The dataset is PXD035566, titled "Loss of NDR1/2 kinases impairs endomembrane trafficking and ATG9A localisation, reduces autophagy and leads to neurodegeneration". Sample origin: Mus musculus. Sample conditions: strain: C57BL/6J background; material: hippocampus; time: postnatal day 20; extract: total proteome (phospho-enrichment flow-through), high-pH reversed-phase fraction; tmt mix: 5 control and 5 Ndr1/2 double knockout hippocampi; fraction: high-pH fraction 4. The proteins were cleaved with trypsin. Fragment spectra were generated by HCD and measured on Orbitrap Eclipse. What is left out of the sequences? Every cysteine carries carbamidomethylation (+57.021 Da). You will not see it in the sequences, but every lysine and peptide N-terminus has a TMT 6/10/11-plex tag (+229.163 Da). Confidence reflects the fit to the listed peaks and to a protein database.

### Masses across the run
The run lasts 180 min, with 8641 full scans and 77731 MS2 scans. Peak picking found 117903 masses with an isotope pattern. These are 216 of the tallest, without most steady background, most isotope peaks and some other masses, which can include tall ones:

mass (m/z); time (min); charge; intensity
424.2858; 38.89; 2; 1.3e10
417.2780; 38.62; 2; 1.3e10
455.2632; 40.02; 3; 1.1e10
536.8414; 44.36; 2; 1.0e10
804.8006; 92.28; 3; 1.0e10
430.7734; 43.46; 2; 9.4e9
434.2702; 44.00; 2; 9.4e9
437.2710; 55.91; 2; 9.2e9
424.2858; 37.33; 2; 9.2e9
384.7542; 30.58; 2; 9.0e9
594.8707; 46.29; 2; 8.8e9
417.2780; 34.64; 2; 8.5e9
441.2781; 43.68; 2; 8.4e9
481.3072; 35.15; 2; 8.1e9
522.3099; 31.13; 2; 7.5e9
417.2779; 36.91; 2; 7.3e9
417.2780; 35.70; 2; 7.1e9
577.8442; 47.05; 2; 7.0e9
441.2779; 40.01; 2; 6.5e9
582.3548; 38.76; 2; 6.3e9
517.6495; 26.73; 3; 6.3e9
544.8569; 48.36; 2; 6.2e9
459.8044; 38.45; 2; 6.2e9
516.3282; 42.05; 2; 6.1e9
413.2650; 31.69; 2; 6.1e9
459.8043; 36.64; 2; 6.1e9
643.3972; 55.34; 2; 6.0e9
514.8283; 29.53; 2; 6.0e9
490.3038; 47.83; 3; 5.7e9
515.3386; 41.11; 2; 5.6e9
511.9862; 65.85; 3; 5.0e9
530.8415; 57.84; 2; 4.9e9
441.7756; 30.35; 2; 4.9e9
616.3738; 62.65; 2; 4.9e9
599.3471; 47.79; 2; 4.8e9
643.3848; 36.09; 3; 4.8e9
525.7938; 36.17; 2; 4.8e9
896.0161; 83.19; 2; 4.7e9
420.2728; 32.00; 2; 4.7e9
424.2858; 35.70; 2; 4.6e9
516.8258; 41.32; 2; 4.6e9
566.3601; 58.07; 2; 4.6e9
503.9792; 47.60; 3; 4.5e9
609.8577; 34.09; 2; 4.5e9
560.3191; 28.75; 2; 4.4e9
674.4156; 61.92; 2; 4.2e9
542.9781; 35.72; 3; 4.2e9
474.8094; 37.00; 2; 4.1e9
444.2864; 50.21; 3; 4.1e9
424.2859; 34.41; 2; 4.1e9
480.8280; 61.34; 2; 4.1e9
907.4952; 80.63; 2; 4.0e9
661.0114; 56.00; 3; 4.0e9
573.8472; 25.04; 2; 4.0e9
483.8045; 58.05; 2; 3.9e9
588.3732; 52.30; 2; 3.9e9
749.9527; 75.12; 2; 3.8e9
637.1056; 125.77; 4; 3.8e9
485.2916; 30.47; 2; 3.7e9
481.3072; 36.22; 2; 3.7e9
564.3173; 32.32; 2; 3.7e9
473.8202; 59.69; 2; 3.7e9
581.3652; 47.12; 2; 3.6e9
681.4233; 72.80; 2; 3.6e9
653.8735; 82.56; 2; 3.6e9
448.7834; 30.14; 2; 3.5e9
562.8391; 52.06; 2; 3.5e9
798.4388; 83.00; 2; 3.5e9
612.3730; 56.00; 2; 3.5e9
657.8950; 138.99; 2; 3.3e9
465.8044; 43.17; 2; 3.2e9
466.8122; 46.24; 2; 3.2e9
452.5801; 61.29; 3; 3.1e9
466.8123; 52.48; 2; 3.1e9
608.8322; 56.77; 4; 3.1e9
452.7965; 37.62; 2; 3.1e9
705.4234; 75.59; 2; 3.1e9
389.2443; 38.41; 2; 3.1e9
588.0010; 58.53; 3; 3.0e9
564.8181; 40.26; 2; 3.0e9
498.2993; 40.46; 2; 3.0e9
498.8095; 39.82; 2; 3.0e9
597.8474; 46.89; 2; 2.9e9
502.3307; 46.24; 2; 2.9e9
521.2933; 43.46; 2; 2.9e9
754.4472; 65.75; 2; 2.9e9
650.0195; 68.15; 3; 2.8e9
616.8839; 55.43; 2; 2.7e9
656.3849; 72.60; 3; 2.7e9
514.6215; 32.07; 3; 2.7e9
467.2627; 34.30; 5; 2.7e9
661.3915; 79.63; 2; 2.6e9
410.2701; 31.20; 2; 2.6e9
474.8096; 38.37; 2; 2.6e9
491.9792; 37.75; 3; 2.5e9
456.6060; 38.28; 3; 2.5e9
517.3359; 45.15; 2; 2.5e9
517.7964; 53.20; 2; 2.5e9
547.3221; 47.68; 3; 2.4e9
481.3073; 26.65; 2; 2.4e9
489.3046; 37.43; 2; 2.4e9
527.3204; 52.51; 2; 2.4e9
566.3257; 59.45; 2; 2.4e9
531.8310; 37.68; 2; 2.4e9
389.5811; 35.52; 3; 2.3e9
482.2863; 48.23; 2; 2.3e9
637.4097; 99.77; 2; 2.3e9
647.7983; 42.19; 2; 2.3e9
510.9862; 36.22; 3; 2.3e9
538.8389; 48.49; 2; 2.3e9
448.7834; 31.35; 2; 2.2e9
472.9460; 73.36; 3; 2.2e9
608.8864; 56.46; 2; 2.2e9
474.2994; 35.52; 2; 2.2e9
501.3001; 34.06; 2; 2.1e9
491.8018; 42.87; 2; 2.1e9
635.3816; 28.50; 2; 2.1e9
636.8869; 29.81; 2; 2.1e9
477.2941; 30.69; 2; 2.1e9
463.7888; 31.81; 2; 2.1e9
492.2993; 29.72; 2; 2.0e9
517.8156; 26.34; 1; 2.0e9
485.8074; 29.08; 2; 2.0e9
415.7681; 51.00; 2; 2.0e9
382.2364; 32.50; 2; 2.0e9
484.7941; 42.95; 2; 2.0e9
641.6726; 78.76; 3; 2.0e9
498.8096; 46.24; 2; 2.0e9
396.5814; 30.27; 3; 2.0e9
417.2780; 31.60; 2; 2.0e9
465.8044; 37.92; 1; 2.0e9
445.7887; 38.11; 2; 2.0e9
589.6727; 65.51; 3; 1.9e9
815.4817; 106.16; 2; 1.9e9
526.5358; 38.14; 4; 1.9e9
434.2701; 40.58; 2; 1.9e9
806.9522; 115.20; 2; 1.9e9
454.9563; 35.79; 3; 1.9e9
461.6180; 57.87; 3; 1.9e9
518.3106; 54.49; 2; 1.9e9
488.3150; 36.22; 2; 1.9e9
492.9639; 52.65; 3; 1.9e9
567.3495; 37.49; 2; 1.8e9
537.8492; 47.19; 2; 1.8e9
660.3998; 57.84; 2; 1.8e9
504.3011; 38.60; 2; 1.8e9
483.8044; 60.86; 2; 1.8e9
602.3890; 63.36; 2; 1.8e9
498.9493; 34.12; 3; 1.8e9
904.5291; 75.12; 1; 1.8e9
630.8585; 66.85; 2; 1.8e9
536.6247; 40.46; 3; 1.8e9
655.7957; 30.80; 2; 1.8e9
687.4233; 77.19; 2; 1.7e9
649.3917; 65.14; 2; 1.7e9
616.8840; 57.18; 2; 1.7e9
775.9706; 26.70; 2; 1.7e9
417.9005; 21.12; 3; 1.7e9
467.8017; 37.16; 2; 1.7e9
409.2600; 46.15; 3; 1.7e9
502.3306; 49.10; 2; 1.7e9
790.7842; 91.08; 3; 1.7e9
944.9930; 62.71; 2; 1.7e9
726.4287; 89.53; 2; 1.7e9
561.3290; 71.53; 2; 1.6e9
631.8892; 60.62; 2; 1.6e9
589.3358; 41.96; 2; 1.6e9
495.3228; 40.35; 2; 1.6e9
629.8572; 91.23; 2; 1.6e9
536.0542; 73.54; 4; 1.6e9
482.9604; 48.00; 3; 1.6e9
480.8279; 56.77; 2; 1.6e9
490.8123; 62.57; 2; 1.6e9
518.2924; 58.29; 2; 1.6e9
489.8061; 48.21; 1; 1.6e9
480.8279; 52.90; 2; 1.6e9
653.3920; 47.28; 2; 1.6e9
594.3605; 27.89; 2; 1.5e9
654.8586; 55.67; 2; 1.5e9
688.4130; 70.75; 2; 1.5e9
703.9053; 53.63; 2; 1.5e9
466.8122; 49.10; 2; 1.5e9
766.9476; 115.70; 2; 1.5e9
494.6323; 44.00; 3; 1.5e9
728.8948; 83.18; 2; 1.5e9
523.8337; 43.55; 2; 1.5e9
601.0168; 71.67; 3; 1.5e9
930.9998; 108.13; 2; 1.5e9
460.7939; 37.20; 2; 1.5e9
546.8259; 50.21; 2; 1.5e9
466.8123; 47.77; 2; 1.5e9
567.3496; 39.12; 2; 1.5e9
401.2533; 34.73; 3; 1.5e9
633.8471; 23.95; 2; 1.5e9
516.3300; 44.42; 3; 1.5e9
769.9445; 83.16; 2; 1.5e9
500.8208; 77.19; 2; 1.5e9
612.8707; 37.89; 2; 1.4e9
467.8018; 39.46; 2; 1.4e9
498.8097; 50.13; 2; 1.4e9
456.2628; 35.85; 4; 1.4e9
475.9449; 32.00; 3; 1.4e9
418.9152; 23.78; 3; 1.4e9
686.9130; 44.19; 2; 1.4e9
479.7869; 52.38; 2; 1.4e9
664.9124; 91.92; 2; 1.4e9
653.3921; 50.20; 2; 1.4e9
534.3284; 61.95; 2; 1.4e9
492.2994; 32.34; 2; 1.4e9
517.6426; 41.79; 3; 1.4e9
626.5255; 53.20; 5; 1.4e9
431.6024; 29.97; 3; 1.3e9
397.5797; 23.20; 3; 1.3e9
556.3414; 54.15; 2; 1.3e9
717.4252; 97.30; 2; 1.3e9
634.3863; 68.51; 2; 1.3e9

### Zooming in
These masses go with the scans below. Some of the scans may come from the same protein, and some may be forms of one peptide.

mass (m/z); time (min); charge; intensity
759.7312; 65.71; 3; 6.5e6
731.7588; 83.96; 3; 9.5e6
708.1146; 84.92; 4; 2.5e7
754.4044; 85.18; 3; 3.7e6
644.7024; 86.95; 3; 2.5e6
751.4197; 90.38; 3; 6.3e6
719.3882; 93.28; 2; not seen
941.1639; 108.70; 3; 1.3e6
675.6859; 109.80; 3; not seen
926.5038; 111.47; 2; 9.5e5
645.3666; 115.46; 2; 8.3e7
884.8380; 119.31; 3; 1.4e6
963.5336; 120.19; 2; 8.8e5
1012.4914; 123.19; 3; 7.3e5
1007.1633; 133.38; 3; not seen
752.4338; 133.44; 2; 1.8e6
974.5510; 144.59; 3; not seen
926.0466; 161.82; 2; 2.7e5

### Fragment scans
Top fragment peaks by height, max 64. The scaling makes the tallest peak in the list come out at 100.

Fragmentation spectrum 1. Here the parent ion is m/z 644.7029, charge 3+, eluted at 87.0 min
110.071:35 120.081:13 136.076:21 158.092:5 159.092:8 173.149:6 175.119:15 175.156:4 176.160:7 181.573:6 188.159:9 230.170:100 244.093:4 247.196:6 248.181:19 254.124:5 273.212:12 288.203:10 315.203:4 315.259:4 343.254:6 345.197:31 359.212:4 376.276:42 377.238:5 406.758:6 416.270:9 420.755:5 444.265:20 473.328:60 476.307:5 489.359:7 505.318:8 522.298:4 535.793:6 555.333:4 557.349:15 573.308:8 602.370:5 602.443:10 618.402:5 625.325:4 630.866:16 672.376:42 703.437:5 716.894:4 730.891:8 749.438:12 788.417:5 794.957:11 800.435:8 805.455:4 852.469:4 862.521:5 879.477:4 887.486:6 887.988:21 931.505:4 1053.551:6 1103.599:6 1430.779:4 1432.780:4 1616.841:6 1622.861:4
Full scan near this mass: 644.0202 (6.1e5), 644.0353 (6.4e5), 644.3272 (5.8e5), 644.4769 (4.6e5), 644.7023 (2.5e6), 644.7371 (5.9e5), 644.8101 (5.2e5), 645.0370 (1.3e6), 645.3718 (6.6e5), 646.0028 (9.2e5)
Best hit: DVLDQNRIFEPK
Probability correct: 99%
Fragment assignments: [(120.081, "immonium F"), (230.170, "intact tag"), (345.197, "b1"), (376.276, "y1"), (416.270, "a2"), (444.265, "b2"), (473.328, "y2"), (535.793, "b7(2+)"), (557.349, "b3"), (602.370, "y3"), (630.866, "y8(2+)"), (672.376, "b4"), (749.438, "y4"), (800.435, "b5"), (862.521, "y5"), (1053.551, "b7-NH3")]

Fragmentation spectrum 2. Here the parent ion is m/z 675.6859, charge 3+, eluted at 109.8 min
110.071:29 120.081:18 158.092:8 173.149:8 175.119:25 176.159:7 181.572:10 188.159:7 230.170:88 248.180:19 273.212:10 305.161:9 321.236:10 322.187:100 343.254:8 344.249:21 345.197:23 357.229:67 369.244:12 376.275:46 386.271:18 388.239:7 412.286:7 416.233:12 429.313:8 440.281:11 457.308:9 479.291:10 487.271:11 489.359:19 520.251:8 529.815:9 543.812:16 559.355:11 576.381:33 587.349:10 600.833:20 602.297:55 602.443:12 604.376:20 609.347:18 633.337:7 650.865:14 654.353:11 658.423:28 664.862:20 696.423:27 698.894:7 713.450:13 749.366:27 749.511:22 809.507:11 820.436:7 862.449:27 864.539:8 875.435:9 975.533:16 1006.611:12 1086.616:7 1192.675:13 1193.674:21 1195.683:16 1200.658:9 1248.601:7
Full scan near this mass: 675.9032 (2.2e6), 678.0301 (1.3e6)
Best hit: IRVDIMENQIM[Oxidation]DFR
Probability correct: 99%
Fragment assignments: [(120.081, "immonium F"), (158.092, "y1-NH3"), (175.119, "y1"), (230.170, "intact tag"), (305.161, "y2-NH3"), (322.187, "y2"), (343.254, "b1"), (357.229, "b4(2+)"), (479.291, "b6(2+)"), (520.251, "y4-CH4SO"), (543.812, "b7(2+)"), (600.833, "b8(2+)"), (633.337, "y5-CH4SO"), (654.353, "parent-CH4SO(3+)"), (664.862, "b9(2+)"), (696.423, "b4-NH3"), (713.450, "b4"), (809.507, "b5-NH3"), (875.435, "y7-CH4SO"), (1086.616, "b7"), (1200.658, "b8"), (1248.601, "y10-CH4SO")]
Likely interfering peptide: DAADFLLK, charge 2, m/z 675.90; its peaks: y1 376.275, b2 416.233, b3 487.271, y2 489.359, b4 602.297, y3 602.443, b5 749.366, y4 749.511, b6 862.449, y5 864.539, b7 975.533, y7 1006.611

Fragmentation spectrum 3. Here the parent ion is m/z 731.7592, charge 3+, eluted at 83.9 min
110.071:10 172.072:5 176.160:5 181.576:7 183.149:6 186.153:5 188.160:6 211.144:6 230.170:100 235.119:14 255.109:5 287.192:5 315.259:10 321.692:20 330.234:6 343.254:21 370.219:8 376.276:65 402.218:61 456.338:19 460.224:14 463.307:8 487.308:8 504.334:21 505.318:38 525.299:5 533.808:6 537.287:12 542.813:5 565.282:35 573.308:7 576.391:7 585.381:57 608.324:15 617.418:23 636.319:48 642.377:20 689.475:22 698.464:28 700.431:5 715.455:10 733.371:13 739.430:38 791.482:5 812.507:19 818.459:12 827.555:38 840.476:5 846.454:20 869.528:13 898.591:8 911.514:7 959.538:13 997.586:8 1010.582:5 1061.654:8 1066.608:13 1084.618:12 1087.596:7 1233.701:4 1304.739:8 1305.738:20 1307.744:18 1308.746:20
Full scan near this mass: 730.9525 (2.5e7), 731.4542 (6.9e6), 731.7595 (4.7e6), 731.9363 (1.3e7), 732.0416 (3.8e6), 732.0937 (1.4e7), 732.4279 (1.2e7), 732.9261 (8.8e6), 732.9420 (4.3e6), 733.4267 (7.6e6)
Best hit: IIEINGQSVVATPHEK
Probability correct: 99%
Fragment assignments: [(110.071, "immonium H"), (230.170, "intact tag"), (315.259, "a1"), (321.692, "y3(2+)"), (343.254, "b1"), (370.219, "y4(2+)"), (376.276, "y1"), (456.338, "b2"), (487.308, "y2-H2O"), (505.318, "y2"), (585.381, "b3"), (642.377, "y3"), (698.464, "b4"), (739.430, "y4"), (812.507, "b5"), (840.476, "y5"), (869.528, "b6"), (911.514, "y6"), (997.586, "b7"), (1010.582, "y7"), (1066.608, "b8-H2O"), (1084.618, "b8")]
Likely interfering peptide: GDYAPILQK, charge 2, m/z 731.94; its peaks: b2 402.218, y2 504.334, b3 565.282, y3 617.418, b4 636.319, b5 733.371, y5 827.555, b6 846.454, y6 898.591, b7 959.538, y7 1061.654, b8 1087.596

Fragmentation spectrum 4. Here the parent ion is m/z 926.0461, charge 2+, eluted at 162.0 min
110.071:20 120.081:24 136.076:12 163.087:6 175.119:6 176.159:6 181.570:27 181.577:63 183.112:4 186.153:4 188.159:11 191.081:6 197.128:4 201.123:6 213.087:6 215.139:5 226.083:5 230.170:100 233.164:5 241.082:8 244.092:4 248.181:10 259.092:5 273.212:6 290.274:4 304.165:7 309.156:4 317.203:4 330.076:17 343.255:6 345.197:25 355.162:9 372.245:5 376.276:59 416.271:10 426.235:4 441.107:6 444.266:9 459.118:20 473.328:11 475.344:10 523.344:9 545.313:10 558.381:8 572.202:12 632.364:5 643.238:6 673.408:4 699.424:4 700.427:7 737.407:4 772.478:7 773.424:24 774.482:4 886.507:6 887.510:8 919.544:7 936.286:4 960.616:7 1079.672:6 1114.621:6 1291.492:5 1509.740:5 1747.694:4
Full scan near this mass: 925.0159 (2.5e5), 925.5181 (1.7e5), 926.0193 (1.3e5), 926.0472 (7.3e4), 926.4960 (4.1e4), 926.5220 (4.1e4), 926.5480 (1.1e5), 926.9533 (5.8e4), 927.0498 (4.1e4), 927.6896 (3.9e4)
Best hit: DVTLDLVELTFK
Probability correct: 99%
Fragment assignments: [(120.081, "immonium F"), (230.170, "intact tag"), (317.203, "a1"), (345.197, "b1"), (376.276, "y1"), (416.271, "a2"), (444.266, "b2"), (523.344, "y2"), (545.313, "b3"), (773.424, "b5"), (886.507, "b6"), (1114.621, "b8")]

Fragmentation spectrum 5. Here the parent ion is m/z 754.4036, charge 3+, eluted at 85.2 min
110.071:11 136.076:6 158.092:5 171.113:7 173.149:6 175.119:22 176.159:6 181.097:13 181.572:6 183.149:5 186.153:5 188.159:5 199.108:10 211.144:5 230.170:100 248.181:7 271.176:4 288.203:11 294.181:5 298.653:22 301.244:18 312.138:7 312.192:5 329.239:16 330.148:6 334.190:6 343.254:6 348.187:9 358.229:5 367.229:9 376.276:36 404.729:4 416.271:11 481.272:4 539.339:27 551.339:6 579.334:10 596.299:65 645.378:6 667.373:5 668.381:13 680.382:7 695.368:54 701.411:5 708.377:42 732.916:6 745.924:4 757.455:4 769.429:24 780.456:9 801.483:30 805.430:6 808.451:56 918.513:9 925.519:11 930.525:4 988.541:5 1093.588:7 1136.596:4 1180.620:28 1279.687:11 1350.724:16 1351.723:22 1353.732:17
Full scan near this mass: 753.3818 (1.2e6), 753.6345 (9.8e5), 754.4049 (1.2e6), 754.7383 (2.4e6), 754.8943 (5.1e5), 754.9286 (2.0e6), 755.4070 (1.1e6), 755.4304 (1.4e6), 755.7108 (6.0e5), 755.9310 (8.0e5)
Best hit: HNDVIPTMAQGVTEYK
Probability correct: 99%
Fragment assignments: [(110.071, "immonium H"), (136.076, "immonium Y"), (230.170, "intact tag"), (294.181, "int. IPT-H2O"), (298.653, "b3(2+)"), (312.138, "int. PTM-H2O"), (312.192, "int. IPT"), (330.148, "int. PTM"), (348.187, "b4(2+)"), (367.229, "b1"), (376.276, "y1"), (404.729, "b5(2+)"), (481.272, "b2"), (539.339, "y2"), (596.299, "b3"), (667.373, "a4"), (668.381, "y3"), (695.368, "b4"), (769.429, "y4"), (780.456, "a5"), (808.451, "b5"), (925.519, "y6"), (988.541, "b7-H2O")]
Likely interfering peptide: VSYEPITTTLR, charge 2, m/z 754.93; its peaks: y1 175.119, y2 288.203, b2 416.271, b3 579.334, b4 708.377, y7 801.483, b5 805.430, b6 918.513, y8 930.525, y9 1093.588, y10 1180.620

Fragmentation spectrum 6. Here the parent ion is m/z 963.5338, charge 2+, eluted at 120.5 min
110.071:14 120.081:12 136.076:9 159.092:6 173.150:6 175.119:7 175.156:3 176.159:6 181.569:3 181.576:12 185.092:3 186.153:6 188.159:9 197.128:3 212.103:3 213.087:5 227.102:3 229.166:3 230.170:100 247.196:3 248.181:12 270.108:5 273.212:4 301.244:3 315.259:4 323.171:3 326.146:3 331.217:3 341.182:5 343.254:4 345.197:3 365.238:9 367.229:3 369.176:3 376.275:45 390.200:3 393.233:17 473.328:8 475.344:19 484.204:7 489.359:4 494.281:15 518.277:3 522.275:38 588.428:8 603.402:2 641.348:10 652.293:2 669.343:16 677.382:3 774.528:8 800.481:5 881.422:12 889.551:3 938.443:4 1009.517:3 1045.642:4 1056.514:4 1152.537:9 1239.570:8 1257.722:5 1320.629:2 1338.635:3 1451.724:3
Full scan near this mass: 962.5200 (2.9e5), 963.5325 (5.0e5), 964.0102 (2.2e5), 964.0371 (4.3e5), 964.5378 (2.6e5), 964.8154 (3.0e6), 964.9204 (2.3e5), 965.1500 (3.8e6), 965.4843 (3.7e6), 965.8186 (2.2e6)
Best hit: YEFPDGVDSVIVK
Probability correct: 99%
Fragment assignments: [(120.081, "immonium F"), (136.076, "immonium Y"), (185.092, "int. PD-CO"), (213.087, "int. PD"), (230.170, "intact tag"), (270.108, "int. PDG"), (365.238, "a1"), (369.176, "int. PDGV"), (376.275, "y1"), (393.233, "b1"), (475.344, "y2"), (484.204, "int. PDGVD"), (494.281, "a2"), (522.275, "b2"), (588.428, "y3"), (641.348, "a3"), (669.343, "b3"), (774.528, "y5"), (881.422, "b5"), (889.551, "y6"), (938.443, "b6"), (1045.642, "y8"), (1152.537, "b8"), (1239.570, "b9"), (1257.722, "y10"), (1320.629, "b10-H2O"), (1338.635, "b10"), (1451.724, "b11")]

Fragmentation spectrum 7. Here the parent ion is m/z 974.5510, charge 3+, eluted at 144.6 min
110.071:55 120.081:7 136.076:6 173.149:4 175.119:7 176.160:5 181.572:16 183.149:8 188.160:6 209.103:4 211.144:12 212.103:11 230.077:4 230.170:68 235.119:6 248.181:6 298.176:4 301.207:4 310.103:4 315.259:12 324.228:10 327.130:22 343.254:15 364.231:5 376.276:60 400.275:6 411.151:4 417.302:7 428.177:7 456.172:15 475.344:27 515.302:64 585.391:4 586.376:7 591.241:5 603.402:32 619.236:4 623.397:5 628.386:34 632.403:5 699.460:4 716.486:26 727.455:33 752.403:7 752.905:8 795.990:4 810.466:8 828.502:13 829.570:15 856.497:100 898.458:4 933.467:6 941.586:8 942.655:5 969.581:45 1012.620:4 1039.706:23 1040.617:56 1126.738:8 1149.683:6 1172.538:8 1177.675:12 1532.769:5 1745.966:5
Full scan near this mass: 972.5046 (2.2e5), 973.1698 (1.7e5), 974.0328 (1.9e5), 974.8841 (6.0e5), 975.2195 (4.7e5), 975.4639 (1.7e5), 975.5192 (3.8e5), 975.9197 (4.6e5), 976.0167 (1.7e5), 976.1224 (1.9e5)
Best hit: LGDIVEIAHPNDEYSPLLLQVK
Probability correct: 99%
Fragment assignments: [(110.071, "immonium H"), (136.076, "immonium Y"), (183.149, "int. PL-CO"), (209.103, "int. AH"), (211.144, "int. PL"), (212.103, "int. PN"), (230.077, "int. ND"), (230.170, "intact tag"), (235.119, "int. HP"), (298.176, "int. SPL"), (315.259, "a1"), (324.228, "int. PLL"), (327.130, "int. PND"), (343.254, "b1"), (376.276, "y1"), (400.275, "b2"), (456.172, "int. PNDE"), (475.344, "y2"), (515.302, "b3"), (585.391, "y3-H2O"), (586.376, "y3-NH3"), (603.402, "y3"), (619.236, "int. PNDEY"), (628.386, "b4"), (699.460, "y4-NH3"), (716.486, "y4"), (727.455, "b5"), (752.403, "b12(2+)"), (752.905, "b12(2+) isotope"), (828.502, "a6"), (829.570, "y5"), (856.497, "b6"), (898.458, "b14(2+)"), (933.467, "b15-NH3(2+)"), (941.586, "a7"), (942.655, "y6"), (969.581, "b7"), (1012.620, "a8"), (1039.706, "y7"), (1040.617, "b8"), (1126.738, "y8"), (1149.683, "a9"), (1177.675, "b9")]

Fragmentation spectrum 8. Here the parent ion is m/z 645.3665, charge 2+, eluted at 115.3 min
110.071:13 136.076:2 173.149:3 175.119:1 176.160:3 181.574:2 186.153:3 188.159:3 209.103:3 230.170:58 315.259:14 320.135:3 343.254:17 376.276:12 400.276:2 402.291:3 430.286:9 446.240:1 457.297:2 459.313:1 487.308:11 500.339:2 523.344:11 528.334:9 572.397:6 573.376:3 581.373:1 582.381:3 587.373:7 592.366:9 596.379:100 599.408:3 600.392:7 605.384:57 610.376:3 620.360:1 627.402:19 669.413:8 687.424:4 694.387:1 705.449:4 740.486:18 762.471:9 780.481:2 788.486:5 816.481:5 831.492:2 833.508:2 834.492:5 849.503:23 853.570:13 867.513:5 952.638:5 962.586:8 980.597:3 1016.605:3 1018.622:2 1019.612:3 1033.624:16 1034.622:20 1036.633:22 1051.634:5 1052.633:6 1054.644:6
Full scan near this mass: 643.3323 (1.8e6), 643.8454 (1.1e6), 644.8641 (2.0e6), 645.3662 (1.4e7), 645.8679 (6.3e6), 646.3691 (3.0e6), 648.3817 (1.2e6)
Best hit: no reliable match

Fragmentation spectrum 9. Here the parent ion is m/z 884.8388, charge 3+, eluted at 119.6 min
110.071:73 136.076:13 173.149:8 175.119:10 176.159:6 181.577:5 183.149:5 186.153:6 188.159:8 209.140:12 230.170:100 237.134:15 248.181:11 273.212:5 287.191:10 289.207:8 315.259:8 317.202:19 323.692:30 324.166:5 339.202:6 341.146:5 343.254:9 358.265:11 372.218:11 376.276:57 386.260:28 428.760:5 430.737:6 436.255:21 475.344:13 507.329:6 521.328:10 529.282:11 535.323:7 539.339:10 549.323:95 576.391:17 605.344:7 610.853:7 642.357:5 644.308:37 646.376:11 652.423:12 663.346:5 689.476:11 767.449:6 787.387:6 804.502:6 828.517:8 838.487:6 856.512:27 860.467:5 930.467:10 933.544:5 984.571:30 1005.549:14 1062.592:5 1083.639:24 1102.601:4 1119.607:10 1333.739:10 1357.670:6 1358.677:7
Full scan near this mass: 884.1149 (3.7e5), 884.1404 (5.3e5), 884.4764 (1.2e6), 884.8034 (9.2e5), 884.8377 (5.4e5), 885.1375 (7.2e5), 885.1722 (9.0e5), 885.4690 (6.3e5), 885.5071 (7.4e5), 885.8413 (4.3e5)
Best hit: GVYPPIQVHVTLGEEDLTVK
Probability correct: 99%
Fragment assignments: [(110.071, "immonium H"), (136.076, "immonium Y"), (209.140, "int. VH-CO"), (230.170, "intact tag"), (237.134, "int. VH"), (287.191, "b1"), (339.202, "int. PIQ"), (358.265, "a2"), (376.276, "y1"), (386.260, "b2"), (436.255, "int. PPIQ"), (475.344, "y2"), (521.328, "a3"), (535.323, "int. PPIQV"), (549.323, "b3"), (576.391, "y3"), (610.853, "b9(2+)"), (646.376, "b4"), (689.476, "y4"), (767.449, "b12(2+)"), (804.502, "y5"), (828.517, "a6"), (856.512, "b6"), (933.544, "y6"), (984.571, "b7"), (1062.592, "y7"), (1083.639, "b8"), (1119.607, "y8"), (1333.739, "y10")]
Likely interfering peptide: SPDDPSRYITPDQLADLYK, charge 3, m/z 884.80; its peaks: b3 529.282, y2 539.339, b4 644.308, y3 652.423, y5 838.487

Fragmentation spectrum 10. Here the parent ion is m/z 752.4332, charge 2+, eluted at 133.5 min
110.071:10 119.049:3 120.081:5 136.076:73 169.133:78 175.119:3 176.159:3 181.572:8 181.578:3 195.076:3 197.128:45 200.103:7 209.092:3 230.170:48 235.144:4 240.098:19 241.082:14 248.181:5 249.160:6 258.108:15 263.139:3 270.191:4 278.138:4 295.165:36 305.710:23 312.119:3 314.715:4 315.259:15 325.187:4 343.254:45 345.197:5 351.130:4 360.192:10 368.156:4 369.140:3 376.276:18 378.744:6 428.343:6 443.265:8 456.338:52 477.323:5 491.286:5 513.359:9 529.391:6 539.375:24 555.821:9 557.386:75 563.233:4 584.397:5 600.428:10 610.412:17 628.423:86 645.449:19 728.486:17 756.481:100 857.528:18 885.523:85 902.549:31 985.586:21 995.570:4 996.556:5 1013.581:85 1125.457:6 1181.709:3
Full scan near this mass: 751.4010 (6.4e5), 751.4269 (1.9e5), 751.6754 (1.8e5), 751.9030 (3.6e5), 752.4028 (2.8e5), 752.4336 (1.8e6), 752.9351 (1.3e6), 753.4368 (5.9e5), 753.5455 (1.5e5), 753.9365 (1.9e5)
Best hit: LLTAQEQPVYI
Probability correct: 99%
Fragment assignments: [(136.076, "immonium Y"), (169.133, "int. PV-CO"), (197.128, "int. PV"), (200.103, "int. AQ"), (230.170, "intact tag"), (235.144, "int. VY-CO"), (240.098, "int. QE-H2O"), (258.108, "int. QE"), (263.139, "int. VY"), (295.165, "y2"), (315.259, "a1"), (325.187, "int. QPV"), (343.254, "b1"), (360.192, "int. PVY"), (428.343, "a2"), (456.338, "b2"), (491.286, "y4"), (529.391, "a3"), (539.375, "b3-H2O"), (557.386, "b3"), (600.428, "a4"), (610.412, "b4-H2O"), (628.423, "b4"), (728.486, "a5"), (756.481, "b5"), (857.528, "a6"), (885.523, "b6"), (985.586, "a7"), (995.570, "b7-H2O"), (996.556, "b7-NH3"), (1013.581, "b7")]

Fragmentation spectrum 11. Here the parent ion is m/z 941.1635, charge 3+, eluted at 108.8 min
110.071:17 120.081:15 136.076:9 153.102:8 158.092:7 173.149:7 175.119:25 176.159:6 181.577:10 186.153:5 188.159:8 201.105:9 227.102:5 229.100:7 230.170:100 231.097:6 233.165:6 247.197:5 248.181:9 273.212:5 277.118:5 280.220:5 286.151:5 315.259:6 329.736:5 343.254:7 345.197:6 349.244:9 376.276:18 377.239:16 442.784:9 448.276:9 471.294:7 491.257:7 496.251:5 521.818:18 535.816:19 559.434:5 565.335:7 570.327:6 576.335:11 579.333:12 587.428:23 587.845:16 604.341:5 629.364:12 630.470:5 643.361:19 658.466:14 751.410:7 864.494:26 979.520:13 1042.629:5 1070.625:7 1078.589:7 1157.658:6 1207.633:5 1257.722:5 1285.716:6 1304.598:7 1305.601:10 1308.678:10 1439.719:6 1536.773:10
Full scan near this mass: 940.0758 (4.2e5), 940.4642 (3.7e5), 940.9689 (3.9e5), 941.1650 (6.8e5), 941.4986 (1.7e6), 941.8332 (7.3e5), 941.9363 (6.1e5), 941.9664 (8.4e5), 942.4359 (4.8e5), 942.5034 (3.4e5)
Best hit: KAPEGESQPMTEVDLFISTQR
Probability correct: 99%
Fragment assignments: [(120.081, "immonium F"), (158.092, "y1-NH3"), (175.119, "y1"), (201.105, "int. PM-CO"), (227.102, "int. PE"), (229.100, "int. PM"), (230.170, "intact tag"), (231.097, "int. TE"), (286.151, "y2-NH3"), (329.736, "b2(2+)"), (442.784, "b4(2+)"), (471.294, "b5(2+)"), (491.257, "y4"), (535.816, "b6(2+)"), (559.434, "a1"), (570.327, "b7-H2O(2+)"), (579.333, "b7(2+)"), (587.428, "b1"), (604.341, "y5"), (630.470, "a2"), (643.361, "b8(2+)"), (658.466, "b2"), (751.410, "y6"), (864.494, "y7"), (979.520, "y8"), (1042.629, "a6"), (1070.625, "b6"), (1078.589, "y9"), (1157.658, "b7"), (1207.633, "y10"), (1257.722, "a8"), (1285.716, "b8"), (1308.678, "y11"), (1439.719, "y12"), (1536.773, "y13")]

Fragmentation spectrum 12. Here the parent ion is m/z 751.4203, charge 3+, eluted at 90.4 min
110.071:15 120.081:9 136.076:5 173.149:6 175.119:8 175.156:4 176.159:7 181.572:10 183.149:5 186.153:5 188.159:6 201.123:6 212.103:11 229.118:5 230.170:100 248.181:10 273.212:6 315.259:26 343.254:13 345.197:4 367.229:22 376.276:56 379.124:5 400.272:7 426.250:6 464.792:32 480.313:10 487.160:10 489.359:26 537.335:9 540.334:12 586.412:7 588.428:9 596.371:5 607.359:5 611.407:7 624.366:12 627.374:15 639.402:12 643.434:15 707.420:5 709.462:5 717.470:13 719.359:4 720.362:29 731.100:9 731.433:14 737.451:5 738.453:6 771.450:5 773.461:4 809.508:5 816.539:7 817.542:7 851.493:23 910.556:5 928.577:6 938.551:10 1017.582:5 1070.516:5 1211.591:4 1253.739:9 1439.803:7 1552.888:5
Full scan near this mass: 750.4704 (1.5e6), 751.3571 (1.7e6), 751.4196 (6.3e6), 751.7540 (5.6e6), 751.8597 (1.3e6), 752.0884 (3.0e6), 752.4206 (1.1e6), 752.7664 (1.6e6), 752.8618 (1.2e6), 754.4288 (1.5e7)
Best hit: HIGSINPNCDVVEVIK
Probability correct: 99%
Fragment assignments: [(110.071, "immonium H"), (230.170, "intact tag"), (367.229, "b1"), (376.276, "y1"), (426.250, "b6(2+)"), (480.313, "b2"), (487.160, "int. PNCD"), (489.359, "y2"), (537.335, "b3"), (588.428, "y3"), (596.371, "a4"), (624.366, "b4"), (717.470, "y4"), (737.451, "b5"), (816.539, "y5"), (851.493, "b6")]

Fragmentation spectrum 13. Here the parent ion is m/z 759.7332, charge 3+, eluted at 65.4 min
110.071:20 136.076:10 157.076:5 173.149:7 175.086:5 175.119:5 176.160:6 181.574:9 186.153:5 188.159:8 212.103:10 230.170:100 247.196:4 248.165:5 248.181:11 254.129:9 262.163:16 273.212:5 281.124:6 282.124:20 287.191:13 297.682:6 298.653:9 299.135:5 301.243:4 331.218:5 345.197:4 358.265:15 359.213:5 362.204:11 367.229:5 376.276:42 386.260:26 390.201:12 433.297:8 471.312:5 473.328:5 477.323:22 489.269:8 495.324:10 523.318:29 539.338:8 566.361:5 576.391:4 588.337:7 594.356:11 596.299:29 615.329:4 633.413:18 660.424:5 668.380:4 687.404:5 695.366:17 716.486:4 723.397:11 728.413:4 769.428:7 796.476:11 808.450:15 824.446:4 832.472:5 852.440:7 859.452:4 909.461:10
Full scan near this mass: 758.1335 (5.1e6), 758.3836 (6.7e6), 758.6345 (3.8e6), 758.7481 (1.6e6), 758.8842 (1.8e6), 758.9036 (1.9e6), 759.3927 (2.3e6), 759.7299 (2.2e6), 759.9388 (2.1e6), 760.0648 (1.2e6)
Compared with scan 5, this peptide measures about 15.99 Da heavier. Shared peaks include that scan's b3, b3(2+), b4, b5, y1, y2, y3 and y4.
Best hit: HNDVIPTM[Oxidation]AQGVTEYK
Probability correct: 99%
Fragment assignments: [(110.071, "immonium H"), (136.076, "immonium Y"), (230.170, "intact tag"), (298.653, "b3(2+)"), (358.265, "y1-H2O"), (367.229, "b1"), (376.276, "y1"), (539.338, "y2"), (596.299, "b3"), (668.380, "y3"), (695.366, "b4"), (769.428, "y4"), (808.450, "b5")]
Likely interfering peptide: CVVVGDGAVGK, charge 2, m/z 759.94; its peaks: y2 433.297, b2 489.269, b3 588.337, y5 660.424, b4 687.404, y7 832.472, b6 859.452

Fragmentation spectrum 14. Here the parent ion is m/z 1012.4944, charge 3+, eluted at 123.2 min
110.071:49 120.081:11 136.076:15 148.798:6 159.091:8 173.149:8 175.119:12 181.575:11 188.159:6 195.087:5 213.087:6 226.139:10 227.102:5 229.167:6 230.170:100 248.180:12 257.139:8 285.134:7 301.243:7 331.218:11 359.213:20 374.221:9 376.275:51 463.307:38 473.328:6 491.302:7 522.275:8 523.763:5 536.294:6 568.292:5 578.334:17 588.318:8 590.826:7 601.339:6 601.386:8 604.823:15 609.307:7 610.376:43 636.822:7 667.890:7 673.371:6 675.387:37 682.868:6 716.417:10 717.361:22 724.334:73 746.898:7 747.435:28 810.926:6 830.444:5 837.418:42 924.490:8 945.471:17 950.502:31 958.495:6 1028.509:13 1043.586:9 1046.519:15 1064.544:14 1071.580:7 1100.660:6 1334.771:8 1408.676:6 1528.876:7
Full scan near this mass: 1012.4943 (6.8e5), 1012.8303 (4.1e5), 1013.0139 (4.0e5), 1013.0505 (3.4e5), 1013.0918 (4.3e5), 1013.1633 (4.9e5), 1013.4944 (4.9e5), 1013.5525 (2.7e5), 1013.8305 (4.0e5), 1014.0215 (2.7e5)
Best hit: EYSDLLNTQDM[Oxidation]YNDDLIHFSK
Probability correct: 99%
Fragment assignments: [(110.071, "immonium H"), (120.081, "immonium F"), (136.076, "immonium Y"), (230.170, "intact tag"), (257.139, "int. HF-CO"), (285.134, "int. HF"), (331.218, "a1"), (359.213, "b1"), (374.221, "y4(2+)"), (376.275, "y1"), (463.307, "y2"), (522.275, "b2"), (609.307, "b3"), (610.376, "y3"), (724.334, "b4"), (747.435, "y4"), (837.418, "b5"), (950.502, "b6"), (1064.544, "b7"), (1408.676, "b10")]

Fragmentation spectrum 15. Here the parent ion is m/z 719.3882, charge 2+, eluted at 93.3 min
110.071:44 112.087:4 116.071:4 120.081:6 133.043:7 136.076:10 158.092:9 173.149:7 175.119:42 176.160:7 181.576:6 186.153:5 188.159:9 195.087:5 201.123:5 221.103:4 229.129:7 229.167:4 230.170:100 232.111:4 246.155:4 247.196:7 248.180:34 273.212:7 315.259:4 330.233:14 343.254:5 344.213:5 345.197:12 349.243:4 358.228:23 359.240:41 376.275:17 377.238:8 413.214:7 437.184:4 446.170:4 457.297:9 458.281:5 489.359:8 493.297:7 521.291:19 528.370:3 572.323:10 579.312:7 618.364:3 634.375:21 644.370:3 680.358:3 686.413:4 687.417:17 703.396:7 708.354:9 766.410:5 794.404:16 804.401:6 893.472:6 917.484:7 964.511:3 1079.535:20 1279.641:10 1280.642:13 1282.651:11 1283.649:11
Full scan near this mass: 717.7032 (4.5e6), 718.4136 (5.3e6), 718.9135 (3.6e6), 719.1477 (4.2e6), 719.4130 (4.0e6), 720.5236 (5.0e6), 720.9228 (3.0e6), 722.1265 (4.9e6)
Best hit: QYLCVADLAR
Probability correct: 99%
Fragment assignments: [(112.087, "immonium R-NH3"), (133.043, "immonium C(cam)"), (136.076, "immonium Y"), (158.092, "y1-NH3"), (175.119, "y1"), (229.129, "y2-NH3"), (230.170, "intact tag"), (246.155, "y2"), (330.233, "a1"), (358.228, "b1"), (359.240, "y3"), (437.184, "int. YLC"), (446.170, "int. CVAD"), (493.297, "a2"), (521.291, "b2"), (634.375, "b3"), (644.370, "y6"), (766.410, "a4"), (794.404, "b4"), (804.401, "y7"), (893.472, "b5"), (917.484, "y8"), (964.511, "b6"), (1079.535, "b7")]

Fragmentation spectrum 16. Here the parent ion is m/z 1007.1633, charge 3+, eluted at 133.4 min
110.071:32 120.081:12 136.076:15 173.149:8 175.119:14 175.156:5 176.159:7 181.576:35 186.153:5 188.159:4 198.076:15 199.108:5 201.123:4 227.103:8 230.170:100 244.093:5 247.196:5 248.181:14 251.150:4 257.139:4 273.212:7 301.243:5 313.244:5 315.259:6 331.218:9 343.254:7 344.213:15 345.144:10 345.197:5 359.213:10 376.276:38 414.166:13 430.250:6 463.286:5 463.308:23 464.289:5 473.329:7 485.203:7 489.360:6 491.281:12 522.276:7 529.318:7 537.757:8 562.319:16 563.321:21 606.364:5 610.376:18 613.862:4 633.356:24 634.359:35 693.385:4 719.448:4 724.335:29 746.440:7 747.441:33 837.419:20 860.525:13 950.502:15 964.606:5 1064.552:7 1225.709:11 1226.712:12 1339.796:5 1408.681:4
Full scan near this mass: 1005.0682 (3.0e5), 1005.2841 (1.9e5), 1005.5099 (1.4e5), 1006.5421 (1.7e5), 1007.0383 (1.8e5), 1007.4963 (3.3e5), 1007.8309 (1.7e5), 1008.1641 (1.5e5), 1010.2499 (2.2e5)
Against scan 14, the neutral mass is about 15.99 Da lighter. Shared peaks include scan 14's b5, b6, b7, b10, y1, y2, y3 and y4.
Best hit: EYSDLLNTQDMYNDDLIHFSK
Probability correct: 99%
Fragment assignments: [(110.071, "immonium H"), (120.081, "immonium F"), (136.076, "immonium Y"), (230.170, "intact tag"), (331.218, "a1"), (359.213, "b1"), (376.276, "y1"), (463.308, "y2"), (522.276, "b2"), (610.376, "y3"), (724.335, "b4"), (747.441, "y4"), (837.419, "b5"), (860.525, "y5"), (950.502, "b6"), (1064.552, "b7"), (1408.681, "b10")]

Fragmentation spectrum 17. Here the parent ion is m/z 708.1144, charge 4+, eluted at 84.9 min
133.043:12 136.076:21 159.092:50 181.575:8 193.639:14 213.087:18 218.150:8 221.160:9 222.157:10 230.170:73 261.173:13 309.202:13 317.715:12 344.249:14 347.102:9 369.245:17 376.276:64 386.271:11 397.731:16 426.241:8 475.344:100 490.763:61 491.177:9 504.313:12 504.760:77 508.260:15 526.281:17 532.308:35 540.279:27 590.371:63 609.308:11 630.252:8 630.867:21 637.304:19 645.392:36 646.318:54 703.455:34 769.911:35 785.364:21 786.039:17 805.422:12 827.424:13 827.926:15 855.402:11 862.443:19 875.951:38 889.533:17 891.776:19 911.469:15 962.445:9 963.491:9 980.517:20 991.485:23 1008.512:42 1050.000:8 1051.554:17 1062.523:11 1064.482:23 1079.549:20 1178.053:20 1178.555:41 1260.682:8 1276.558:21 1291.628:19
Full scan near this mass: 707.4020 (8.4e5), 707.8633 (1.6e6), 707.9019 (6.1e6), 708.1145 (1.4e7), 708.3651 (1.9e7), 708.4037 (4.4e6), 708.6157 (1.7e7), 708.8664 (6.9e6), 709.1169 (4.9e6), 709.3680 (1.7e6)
Best hit: RYICGEAPDYDRSQWLDVK
Probability correct: 99%
Fragment assignments: [(133.043, "immonium C(cam)"), (136.076, "immonium Y"), (159.092, "immonium W"), (193.639, "b1(2+)"), (213.087, "int. PD"), (230.170, "intact tag"), (347.102, "int. CGE"), (376.276, "y1"), (386.271, "b1"), (475.344, "y2"), (491.177, "int. PDYD"), (504.760, "b6(2+)"), (532.308, "b2-NH3"), (540.279, "b7(2+)"), (590.371, "y3"), (630.867, "y8(2+)"), (645.392, "b3-NH3"), (646.318, "b9(2+)"), (703.455, "y4"), (769.911, "y10(2+)"), (785.364, "b11(2+)"), (805.422, "b4-NH3"), (827.424, "y11(2+)"), (827.926, "y11(2+) isotope"), (862.443, "b5-NH3"), (875.951, "y12(2+)"), (889.533, "y5"), (911.469, "y13(2+)"), (962.445, "b14-NH3(2+)"), (980.517, "a6"), (991.485, "b6-NH3"), (1008.512, "b6"), (1051.554, "a7"), (1062.523, "b7-NH3"), (1079.549, "b7"), (1178.053, "b17(2+)"), (1178.555, "b17(2+) isotope"), (1291.628, "b9")]

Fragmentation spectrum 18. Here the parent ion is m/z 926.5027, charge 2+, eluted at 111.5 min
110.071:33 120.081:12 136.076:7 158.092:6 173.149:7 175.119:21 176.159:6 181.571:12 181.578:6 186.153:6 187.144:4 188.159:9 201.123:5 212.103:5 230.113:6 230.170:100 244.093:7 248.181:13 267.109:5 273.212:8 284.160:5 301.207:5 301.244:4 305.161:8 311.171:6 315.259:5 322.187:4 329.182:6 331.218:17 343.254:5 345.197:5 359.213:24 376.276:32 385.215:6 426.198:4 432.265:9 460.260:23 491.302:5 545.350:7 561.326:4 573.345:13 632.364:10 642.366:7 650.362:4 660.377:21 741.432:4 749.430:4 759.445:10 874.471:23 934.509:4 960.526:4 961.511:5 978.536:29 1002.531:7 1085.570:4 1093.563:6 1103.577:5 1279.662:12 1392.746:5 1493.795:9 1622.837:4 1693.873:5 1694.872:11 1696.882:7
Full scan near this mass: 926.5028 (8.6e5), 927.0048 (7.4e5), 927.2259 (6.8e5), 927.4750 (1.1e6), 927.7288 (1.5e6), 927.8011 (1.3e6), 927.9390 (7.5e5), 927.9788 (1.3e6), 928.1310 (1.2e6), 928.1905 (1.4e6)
Best hit: ETISVDQTVTQVFR
Probability correct: 99%
Fragment assignments: [(120.081, "immonium F"), (158.092, "y1-NH3"), (175.119, "y1"), (201.123, "int. IS"), (212.103, "int. QT-H2O"), (230.113, "int. QT"), (230.170, "intact tag"), (244.093, "int. DQ"), (305.161, "y2-NH3"), (311.171, "int. QTV-H2O"), (322.187, "y2"), (329.182, "int. QTV"), (331.218, "a1"), (359.213, "b1"), (432.265, "a2"), (460.260, "b2"), (545.350, "a3"), (573.345, "b3"), (642.366, "b4-H2O"), (650.362, "y5"), (660.377, "b4"), (741.432, "b5-H2O"), (749.430, "y6"), (759.445, "b5"), (874.471, "b6"), (960.526, "y8-H2O"), (961.511, "y8-NH3"), (978.536, "y8"), (1002.531, "b7"), (1085.570, "b8-H2O"), (1093.563, "y9"), (1103.577, "b8"), (1279.662, "y11"), (1392.746, "y12"), (1493.795, "y13")]

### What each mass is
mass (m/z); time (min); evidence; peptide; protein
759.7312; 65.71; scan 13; HNDVIPTM[Oxidation]AQGVTEYK; Pdk1
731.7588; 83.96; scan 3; IIEINGQSVVATPHEK; Apba1
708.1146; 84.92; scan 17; RYICGEAPDYDRSQWLDVK; Gstm5
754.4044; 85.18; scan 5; HNDVIPTMAQGVTEYK; Pdk1
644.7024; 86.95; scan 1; DVLDQNRIFEPK; Gstm5
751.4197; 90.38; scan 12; HIGSINPNCDVVEVIK; Pdk1
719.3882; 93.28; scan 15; QYLCVADLAR; Sidt2
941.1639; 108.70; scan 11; KAPEGESQPMTEVDLFISTQR; Apba1
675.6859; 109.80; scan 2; IRVDIMENQIM[Oxidation]DFR; Gstm5
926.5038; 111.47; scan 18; ETISVDQTVTQVFR; Depdc5
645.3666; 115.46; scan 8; unknown; -
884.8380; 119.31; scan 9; GVYPPIQVHVTLGEEDLTVK; Pdk1
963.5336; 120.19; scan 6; YEFPDGVDSVIVK; Sidt2
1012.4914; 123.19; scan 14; EYSDLLNTQDM[Oxidation]YNDDLIHFSK; Apba1
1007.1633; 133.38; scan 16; EYSDLLNTQDMYNDDLIHFSK; Apba1
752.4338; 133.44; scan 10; LLTAQEQPVYI; Apba1
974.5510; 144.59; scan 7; LGDIVEIAHPNDEYSPLLLQVK; Depdc5
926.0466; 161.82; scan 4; DVTLDLVELTFK; Depdc5

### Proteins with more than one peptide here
- Scans 1, 2 and 17: 3 peptides of Glutathione S-transferase Mu 5 (Gstm5, P48774). These scans cover residues 35-53, 98-111 and 165-176 of its 224 residues.
- Scans 3, 10, 11, 14 and 16: 4 peptides of Amyloid-beta A4 precursor protein-binding family A member 1 (Apba1, B2RUJ5). These scans cover residues 510-530, 635-655, 793-808 and 832-842 of its 842 residues.
- Scans 4, 7 and 18: 3 peptides of GATOR1 complex protein DEPDC5 (Depdc5, P61460). These scans cover residues 35-56, 65-78 and 94-105 of its 1591 residues.
- Scans 5, 9, 12 and 13: 3 peptides of [Pyruvate dehydrogenase (acetyl-transferring)] kinase isozyme 1, mitochondrial (Pdk1, Q8BFP9). These scans cover residues 149-164, 213-228 and 294-313 of its 434 residues.
- Scans 6 and 15: 2 peptides of SID1 transmembrane family member 2 (Sidt2, Q8CIF6). These scans cover residues 176-188 and 427-436 of its 832 residues.